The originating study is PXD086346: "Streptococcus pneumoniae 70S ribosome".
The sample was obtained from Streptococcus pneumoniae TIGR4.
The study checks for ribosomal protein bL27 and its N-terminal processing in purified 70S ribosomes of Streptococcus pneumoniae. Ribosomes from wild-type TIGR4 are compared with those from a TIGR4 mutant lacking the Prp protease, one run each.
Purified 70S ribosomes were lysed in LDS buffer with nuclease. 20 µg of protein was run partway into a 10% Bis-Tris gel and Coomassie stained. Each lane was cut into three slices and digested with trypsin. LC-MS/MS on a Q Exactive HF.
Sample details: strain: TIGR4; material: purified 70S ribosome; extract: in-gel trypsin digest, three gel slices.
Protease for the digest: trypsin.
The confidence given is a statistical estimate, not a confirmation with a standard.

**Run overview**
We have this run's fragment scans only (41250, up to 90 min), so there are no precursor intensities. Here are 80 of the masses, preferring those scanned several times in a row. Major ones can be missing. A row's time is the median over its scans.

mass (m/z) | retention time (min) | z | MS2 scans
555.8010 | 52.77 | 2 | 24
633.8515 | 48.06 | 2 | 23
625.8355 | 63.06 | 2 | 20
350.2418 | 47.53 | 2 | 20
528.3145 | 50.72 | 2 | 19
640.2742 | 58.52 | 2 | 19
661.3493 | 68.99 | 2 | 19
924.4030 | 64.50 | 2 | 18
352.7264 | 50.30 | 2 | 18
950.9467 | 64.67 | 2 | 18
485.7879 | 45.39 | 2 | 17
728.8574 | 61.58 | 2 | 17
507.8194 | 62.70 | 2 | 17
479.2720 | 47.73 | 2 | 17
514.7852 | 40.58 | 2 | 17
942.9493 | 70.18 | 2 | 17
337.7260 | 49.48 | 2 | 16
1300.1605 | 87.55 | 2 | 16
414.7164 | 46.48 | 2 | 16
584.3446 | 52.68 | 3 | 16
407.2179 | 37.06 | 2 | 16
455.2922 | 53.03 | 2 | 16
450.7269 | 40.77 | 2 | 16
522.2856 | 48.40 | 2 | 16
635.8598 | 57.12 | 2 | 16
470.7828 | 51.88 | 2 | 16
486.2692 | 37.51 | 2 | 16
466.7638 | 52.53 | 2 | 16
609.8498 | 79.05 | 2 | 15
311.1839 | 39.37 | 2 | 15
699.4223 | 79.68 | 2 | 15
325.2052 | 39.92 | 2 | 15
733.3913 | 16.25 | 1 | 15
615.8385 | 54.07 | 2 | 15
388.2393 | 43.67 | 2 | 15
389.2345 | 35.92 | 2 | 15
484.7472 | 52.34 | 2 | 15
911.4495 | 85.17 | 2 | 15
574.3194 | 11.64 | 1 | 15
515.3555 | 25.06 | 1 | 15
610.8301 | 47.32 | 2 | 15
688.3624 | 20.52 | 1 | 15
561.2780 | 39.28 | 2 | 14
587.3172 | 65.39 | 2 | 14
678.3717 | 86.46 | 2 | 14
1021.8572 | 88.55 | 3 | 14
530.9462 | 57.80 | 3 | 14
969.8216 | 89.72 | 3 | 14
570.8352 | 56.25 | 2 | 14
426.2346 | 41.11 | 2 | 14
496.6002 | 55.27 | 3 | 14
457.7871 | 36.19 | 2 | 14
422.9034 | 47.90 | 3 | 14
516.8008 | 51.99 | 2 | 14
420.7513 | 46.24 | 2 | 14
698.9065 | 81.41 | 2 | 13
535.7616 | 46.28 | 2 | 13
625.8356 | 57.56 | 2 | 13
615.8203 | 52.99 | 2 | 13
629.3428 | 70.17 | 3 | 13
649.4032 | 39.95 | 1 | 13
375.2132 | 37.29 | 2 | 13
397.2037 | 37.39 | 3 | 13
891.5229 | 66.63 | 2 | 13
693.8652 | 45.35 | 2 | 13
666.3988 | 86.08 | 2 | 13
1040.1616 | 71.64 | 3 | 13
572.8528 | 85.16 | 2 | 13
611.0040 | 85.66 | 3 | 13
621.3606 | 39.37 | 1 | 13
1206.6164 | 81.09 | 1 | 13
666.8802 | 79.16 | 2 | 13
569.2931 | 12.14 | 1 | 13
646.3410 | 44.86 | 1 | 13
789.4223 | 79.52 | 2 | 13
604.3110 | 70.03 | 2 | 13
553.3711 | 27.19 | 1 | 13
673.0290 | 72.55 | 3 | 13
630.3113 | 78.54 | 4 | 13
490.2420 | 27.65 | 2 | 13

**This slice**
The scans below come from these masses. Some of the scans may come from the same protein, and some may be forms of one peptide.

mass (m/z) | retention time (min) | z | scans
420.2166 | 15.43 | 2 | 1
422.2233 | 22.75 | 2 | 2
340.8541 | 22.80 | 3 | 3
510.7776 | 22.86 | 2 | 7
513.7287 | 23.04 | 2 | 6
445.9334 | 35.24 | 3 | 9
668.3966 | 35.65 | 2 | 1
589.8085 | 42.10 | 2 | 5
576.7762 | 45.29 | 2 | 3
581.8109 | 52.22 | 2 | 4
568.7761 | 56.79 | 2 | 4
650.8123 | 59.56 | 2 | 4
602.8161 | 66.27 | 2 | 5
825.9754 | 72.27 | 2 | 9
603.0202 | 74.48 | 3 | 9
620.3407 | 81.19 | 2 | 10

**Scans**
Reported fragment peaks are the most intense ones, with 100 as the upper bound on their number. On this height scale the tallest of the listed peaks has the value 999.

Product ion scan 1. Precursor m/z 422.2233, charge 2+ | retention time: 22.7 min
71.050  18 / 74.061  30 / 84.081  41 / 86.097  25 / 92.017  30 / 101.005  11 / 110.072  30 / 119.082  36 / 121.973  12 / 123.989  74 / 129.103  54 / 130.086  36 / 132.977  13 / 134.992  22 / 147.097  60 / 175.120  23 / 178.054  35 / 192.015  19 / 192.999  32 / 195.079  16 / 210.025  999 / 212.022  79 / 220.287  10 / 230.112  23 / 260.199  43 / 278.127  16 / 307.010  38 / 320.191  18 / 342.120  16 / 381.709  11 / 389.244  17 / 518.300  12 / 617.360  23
Proposed peptides:
1) M(ox)GHIELK | 90%
From: DNA-directed RNA polymerase subunit beta' (rpoC, Q97NQ8)
Annotated peaks:
84.08,imm. K-NH3
86.10,imm. L/I
110.07,imm. H
129.10,y1-H2O
130.09,y1-NH3
260.20,y2
278.13,b3-CH4SO
320.19,y5²⁺
342.12,b3
389.24,y3

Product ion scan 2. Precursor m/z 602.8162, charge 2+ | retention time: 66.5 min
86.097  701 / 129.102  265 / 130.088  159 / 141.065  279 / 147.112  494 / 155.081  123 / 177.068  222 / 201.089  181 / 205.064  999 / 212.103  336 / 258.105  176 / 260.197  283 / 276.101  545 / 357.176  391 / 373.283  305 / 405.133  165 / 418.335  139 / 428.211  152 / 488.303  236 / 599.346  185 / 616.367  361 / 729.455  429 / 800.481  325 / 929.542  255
Proposed peptides:
1) M(ox)GAEAIQDLLK | 99%
From: DNA-directed RNA polymerase subunit beta' (rpoC, Q97NQ8)
Annotated peaks:
86.10,imm. L/I
129.10,y1-H2O
130.09,y1-NH3
141.07,b2-CH4SO
147.11,y1
177.07,a2
201.09,AE internal
205.06,b2
212.10,b3-CH4SO
260.20,y2
276.10,b3
357.18,IQD internal
373.28,y3
428.21,AIQD internal
488.30,y4
599.35,y5-NH3
616.37,y5
729.46,y6
800.48,y7
929.54,y8

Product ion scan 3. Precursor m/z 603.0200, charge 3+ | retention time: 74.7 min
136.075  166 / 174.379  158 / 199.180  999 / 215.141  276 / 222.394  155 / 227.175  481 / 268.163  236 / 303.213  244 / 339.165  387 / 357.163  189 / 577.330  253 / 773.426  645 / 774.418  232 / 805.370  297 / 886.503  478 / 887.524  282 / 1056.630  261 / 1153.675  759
Proposed peptides:
1) LLELNAPGIIVQNEKR | 90%
From: DNA-directed RNA polymerase subunit beta' (rpoC, Q97NQ8)
Annotated peaks:
199.18,a2
227.18,b2
303.21,y2
577.33,y10²⁺
773.43,y6
886.50,y7
1056.63,y9
1153.68,y10

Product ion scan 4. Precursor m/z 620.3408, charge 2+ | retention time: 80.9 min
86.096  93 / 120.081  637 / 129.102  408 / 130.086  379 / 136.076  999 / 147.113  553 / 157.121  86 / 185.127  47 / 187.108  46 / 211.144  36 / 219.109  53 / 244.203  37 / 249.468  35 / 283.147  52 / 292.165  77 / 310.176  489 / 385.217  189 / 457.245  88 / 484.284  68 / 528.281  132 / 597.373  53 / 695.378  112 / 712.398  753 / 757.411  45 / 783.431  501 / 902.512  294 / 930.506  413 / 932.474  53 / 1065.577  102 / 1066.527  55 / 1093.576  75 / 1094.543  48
Proposed peptides:
1) RLDVLDAFYK | 99%
From: DNA-directed RNA polymerase subunit beta' (rpoC, Q97NQ8)
Annotated peaks:
86.10,imm. L/I
120.08,imm. F
129.10,y1-H2O
130.09,y1-NH3
136.08,imm. Y
147.11,y1
292.17,y2-H2O
310.18,y2
385.22,b3
457.25,y3
484.28,b4
528.28,y4
597.37,b5
695.38,b6-NH3
712.40,b6
783.43,b7
902.51,a8
930.51,b8
1065.58,y9-H2O
1066.53,y9-NH3
1093.58,b9

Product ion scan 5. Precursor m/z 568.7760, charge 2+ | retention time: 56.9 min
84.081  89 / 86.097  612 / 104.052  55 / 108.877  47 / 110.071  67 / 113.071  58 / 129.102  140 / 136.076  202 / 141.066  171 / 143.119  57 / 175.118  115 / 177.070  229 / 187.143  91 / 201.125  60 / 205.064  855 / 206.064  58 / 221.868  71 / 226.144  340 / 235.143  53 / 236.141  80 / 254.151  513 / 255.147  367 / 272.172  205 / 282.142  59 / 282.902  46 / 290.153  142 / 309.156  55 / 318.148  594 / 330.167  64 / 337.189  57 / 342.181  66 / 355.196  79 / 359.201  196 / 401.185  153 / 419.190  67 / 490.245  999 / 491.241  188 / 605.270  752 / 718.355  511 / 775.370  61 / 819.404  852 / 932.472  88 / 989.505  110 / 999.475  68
Proposed peptides:
1) M(ox)GLTLDMSPR | 99%
From: DNA-directed RNA polymerase subunit beta' (rpoC, Q97NQ8)
Annotated peaks:
86.10,imm. L/I
104.05,imm. M
141.07,b2-CH4SO
175.12,y1
177.07,a2
205.06,b2
254.15,b3-CH4SO
255.15,y2-NH3
272.17,y2
290.15,a3
318.15,b3
330.17,TLD internal
342.18,y3-NH3
355.20,b4-CH4SO
359.20,y3
401.19,b4-H2O
419.19,b4
490.25,y4
605.27,y5
718.36,y6
819.40,y7
989.51,y9

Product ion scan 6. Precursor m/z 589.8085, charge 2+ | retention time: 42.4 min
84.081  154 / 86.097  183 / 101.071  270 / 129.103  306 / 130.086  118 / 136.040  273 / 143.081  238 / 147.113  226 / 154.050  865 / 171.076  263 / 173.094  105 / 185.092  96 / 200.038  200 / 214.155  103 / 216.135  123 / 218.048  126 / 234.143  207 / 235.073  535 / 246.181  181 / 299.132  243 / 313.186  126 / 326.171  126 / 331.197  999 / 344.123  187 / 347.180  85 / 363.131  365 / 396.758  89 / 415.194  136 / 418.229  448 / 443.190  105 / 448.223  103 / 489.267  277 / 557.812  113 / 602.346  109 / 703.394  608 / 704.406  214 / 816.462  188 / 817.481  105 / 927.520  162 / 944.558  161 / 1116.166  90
Proposed peptides:
1) SM(ox)QITLASPSK | 99%
From: DNA-directed RNA polymerase subunit beta' (rpoC, Q97NQ8)
Annotated peaks:
84.08,imm. K-NH3
86.10,imm. L/I
101.07,imm. Q
129.10,y1-H2O
130.09,y1-NH3
147.11,y1
171.08,b2-CH4SO
185.09,SP internal
216.14,y2-H2O
234.14,y2
235.07,b2
299.13,b3-CH4SO
313.19,y3-H2O
331.20,y3
363.13,b3
418.23,y4
489.27,y5
602.35,y6
703.39,y7
927.52,y9-NH3

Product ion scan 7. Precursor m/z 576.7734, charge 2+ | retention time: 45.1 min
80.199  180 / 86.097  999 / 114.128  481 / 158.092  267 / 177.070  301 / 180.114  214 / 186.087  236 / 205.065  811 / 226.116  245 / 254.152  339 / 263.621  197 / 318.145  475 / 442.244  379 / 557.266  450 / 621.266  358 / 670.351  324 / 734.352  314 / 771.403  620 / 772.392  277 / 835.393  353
Against scan 5, the neutral mass is about 15.99 Da heavier. The peaks in common include scan 5's b2 and b3. Moved by the same mass: that scan's y5 to 621.27, y6 to 734.35, y7 to 835.39.
Proposed peptides:
1) M(ox)GLTLDM(ox)SPR | 90%
From: DNA-directed RNA polymerase subunit beta' (rpoC, Q97NQ8)
Annotated peaks:
86.10,imm. L/I
158.09,y1-NH3
177.07,a2
205.07,b2
254.15,b3-CH4SO
318.15,b3
442.24,y4-CH4SO
557.27,y5-CH4SO
621.27,y5
670.35,y6-CH4SO
734.35,y6
771.40,y7-CH4SO
835.39,y7

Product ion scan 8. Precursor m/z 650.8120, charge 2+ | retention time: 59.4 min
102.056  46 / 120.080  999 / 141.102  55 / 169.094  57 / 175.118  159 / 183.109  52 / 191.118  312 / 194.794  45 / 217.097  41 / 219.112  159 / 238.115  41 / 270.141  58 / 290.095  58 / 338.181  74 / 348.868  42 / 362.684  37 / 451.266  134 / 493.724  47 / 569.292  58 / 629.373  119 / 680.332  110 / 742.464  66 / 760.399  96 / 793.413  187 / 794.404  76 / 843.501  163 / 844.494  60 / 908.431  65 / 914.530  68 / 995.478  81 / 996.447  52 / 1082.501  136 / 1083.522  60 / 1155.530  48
Proposed peptides:
1) FASSDLNDLYR | 99%
From: DNA-directed RNA polymerase subunit beta' (rpoC, Q97NQ8)
Annotated peaks:
120.08,imm. F
175.12,y1
191.12,a2
219.11,b2
290.10,SSD internal
338.18,y2
451.27,y3
680.33,y5
793.41,y6
908.43,y7
995.48,y8
1082.50,y9

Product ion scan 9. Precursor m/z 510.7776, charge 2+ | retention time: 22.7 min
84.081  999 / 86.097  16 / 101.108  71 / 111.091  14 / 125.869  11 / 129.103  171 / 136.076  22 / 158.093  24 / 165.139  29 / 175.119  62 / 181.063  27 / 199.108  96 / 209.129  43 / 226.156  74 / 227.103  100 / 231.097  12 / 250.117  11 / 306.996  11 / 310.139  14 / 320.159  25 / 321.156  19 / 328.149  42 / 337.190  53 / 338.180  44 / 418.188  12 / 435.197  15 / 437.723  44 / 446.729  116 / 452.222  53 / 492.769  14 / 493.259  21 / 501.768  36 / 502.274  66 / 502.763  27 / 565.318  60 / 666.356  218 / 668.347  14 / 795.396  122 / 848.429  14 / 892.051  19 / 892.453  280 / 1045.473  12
Proposed peptides:
1) KPETINYR | 99%
From: DNA-directed RNA polymerase subunit beta' (rpoC, Q97NQ8)
Annotated peaks:
84.08,imm. K-NH3
86.10,imm. L/I
101.11,a1
136.08,imm. Y
158.09,y1-NH3
175.12,y1
199.11,PE-CO internal
209.13,b2-NH3
226.16,b2
227.10,PE internal
231.10,ET internal
310.14,PET-H2O internal
321.16,y2-NH3
328.15,PET internal
337.19,b3-H2O
338.18,y2
435.20,y3-NH3
437.72,y7-H2O²⁺
446.73,y7²⁺
452.22,y3
501.77,precursor-H2O²⁺
565.32,y4
666.36,y5
795.40,y6
892.45,y7

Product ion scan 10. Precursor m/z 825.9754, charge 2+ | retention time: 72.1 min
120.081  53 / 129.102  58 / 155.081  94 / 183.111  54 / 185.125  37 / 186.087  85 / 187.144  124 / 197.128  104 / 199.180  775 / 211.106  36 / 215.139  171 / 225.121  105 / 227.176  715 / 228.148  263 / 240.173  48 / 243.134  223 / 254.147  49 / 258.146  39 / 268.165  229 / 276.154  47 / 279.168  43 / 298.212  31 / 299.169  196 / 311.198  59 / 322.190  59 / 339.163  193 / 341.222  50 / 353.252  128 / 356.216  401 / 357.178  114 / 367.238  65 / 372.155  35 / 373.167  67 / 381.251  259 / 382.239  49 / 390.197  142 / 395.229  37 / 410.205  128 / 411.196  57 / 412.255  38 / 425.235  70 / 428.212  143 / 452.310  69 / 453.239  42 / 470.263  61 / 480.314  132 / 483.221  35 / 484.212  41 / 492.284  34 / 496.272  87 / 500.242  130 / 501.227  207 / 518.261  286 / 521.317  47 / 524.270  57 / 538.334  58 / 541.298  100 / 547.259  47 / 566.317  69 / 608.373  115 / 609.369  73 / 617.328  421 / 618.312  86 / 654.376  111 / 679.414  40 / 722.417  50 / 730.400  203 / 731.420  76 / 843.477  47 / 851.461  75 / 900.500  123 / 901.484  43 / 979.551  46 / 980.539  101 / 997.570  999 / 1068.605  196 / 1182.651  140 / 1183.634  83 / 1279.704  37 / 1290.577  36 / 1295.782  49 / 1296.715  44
Compared with scan 3, this peptide measures about 156.10 Da lighter. Shared peaks include that scan's b2. Shifted by that mass: that scan's y6 to 617.33 (y5 here), y7 to 730.40 (y6 here), y10 to 997.57 (y9 here).
Proposed peptides:
1) LLELNAPGIIVQNEK | 99%
From: DNA-directed RNA polymerase subunit beta' (rpoC, Q97NQ8)
Annotated peaks:
129.10,y1-H2O
155.08,PG internal
186.09,NA internal
199.18,a2
215.14,LE-CO internal
225.12,LE-H2O internal
227.18,b2
243.13,LE internal
258.15,y2-H2O
268.17,PGI internal
276.15,y2
299.17,LNA internal
339.16,ELN-H2O internal
356.22,b3
357.18,ELN internal
373.17,y3-NH3
390.20,y3
428.21,ELNA internal
470.26,LELN internal
480.31,PGIIV internal
500.24,y4-H2O
501.23,y4-NH3
518.26,y4
566.32,b5-NH3
608.37,PGIIVQ internal
617.33,y5
654.38,b6
730.40,y6
843.48,y7
900.50,y8
979.55,y9-H2O
980.54,y9-NH3
997.57,y9
1068.61,y10
1182.65,y11

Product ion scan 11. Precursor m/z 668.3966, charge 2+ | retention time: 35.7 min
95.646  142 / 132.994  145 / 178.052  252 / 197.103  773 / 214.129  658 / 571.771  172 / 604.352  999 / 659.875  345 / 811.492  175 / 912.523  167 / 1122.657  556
Proposed peptides:
1) GRPITGPGSRPLK | 90%
From: DNA-directed RNA polymerase subunit beta' (rpoC, Q97NQ8)
Annotated peaks:
197.10,b2-NH3
214.13,b2
659.88,precursor-NH3²⁺
811.49,y8
912.52,y9
1122.66,y11

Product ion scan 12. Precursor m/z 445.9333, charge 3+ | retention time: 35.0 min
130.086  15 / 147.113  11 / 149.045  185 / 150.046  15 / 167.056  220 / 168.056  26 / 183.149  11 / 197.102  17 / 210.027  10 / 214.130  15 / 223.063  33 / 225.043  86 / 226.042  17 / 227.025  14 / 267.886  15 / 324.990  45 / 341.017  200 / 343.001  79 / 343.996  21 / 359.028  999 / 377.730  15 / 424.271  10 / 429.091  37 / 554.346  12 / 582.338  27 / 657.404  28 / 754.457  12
Proposed peptides:
1) GRPITGPGSRPLK | 90%
From: DNA-directed RNA polymerase subunit beta' (rpoC, Q97NQ8)
Annotated peaks:
130.09,y1-NH3
147.11,y1
197.10,b2-NH3
214.13,b2
377.73,y7²⁺
424.27,b4
582.34,b6
657.40,y6
754.46,y7

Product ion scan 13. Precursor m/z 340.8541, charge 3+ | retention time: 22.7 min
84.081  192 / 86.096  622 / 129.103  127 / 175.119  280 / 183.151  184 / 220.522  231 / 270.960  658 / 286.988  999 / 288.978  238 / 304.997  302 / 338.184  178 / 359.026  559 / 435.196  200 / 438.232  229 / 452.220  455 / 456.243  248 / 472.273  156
The same neutral mass as scan 9, at another charge and at about the same time. Recurring here: that scan's y1, y2 and y3.
Proposed peptides:
1) KPETINYR | 99%
From: DNA-directed RNA polymerase subunit beta' (rpoC, Q97NQ8)
Annotated peaks:
84.08,imm. K-NH3
86.10,imm. L/I
175.12,y1
338.18,y2
435.20,y3-NH3
438.23,b4-H2O
452.22,y3
456.24,b4

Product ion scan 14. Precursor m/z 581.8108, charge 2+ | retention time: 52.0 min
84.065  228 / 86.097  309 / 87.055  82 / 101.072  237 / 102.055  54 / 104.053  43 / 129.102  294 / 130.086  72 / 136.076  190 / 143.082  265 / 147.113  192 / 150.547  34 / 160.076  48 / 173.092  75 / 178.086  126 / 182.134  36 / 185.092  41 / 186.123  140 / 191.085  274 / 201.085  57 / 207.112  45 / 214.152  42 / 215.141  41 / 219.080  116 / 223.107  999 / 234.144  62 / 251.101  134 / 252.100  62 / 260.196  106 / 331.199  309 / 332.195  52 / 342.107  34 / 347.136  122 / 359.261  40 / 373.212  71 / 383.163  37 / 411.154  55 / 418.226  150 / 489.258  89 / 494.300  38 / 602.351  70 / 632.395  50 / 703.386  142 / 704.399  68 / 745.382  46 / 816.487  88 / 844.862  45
Relative to scan 6, the neutral mass is about 16.00 Da lighter. Recurring here: scan 6's y1, y2, y3, y4, y5, y6 and y7. Moved by the same mass: scan 6's b2 to 219.08, b3 to 347.14.
Proposed peptides:
1) SMQITLASPSK | 99%
From: DNA-directed RNA polymerase subunit beta' (rpoC, Q97NQ8)
Annotated peaks:
86.10,imm. L/I
101.07,imm. Q
104.05,imm. M
129.10,y1-H2O
130.09,y1-NH3
147.11,y1
191.09,a2
219.08,b2
234.14,y2
331.20,y3
347.14,b3
418.23,y4
489.26,y5
602.35,y6
703.39,y7
745.38,b7
816.49,y8

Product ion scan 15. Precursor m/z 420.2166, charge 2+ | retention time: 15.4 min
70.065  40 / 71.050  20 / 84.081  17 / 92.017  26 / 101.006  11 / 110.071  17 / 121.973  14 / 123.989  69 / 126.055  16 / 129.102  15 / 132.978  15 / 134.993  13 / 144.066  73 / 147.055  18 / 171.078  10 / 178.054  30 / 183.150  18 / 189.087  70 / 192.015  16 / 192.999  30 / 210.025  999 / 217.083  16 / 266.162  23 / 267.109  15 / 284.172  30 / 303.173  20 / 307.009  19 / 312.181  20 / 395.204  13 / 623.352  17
Proposed peptides:
1) DTPLEHK | 90%
From: DNA-directed RNA polymerase subunit beta' (rpoC, Q97NQ8)
Annotated peaks:
70.07,imm. P
84.08,imm. K-NH3
110.07,imm. H
129.10,y1-H2O
189.09,a2
217.08,b2
266.16,y2-H2O
284.17,y2
303.17,y5-H2O²⁺
312.18,y5²⁺
395.20,y3-H2O
623.35,y5

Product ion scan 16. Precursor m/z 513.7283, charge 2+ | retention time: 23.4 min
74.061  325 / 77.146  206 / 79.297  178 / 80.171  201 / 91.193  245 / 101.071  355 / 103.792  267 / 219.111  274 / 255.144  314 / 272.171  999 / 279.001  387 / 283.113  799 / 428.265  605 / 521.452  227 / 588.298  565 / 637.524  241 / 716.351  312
Proposed peptides:
1) M(ox)YQC(cam)GVPR | 99%
From: DNA-directed RNA polymerase subunit beta' (rpoC, Q97NQ8)
Annotated peaks:
101.07,imm. Q
255.14,y2-NH3
272.17,y2
283.11,a2
428.27,y4
588.30,y5
716.35,y6

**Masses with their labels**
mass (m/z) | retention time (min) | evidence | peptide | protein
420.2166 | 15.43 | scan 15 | DTPLEHK | rpoC
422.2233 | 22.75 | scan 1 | M(ox)GHIELK | rpoC
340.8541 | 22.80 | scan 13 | KPETINYR | rpoC
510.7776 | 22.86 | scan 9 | KPETINYR | rpoC
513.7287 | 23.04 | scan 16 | M(ox)YQC(cam)GVPR | rpoC
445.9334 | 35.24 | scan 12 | GRPITGPGSRPLK | rpoC
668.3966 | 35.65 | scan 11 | GRPITGPGSRPLK | rpoC
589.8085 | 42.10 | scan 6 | SM(ox)QITLASPSK | rpoC
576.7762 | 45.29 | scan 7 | M(ox)GLTLDM(ox)SPR | rpoC
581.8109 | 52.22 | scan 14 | SMQITLASPSK | rpoC
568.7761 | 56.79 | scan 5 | M(ox)GLTLDMSPR | rpoC
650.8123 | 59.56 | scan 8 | FASSDLNDLYR | rpoC
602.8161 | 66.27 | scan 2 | M(ox)GAEAIQDLLK | rpoC
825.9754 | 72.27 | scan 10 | LLELNAPGIIVQNEK | rpoC
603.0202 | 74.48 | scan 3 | LLELNAPGIIVQNEKR | rpoC
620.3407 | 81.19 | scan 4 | RLDVLDAFYK | rpoC

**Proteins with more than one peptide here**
- Scans 1, 2, 3, 4, 5, 6, 7, 8, 9, 10, 11, 12, 13, 14, 15 and 16: 12 peptides of DNA-directed RNA polymerase subunit beta' (rpoC, Q97NQ8). These scans cover residues 9-19, 30-37, 92-98, 114-123, 141-147, 171-181, 210-219, 250-260, 272-287, 303-315 and 353-360 of its 1225 residues.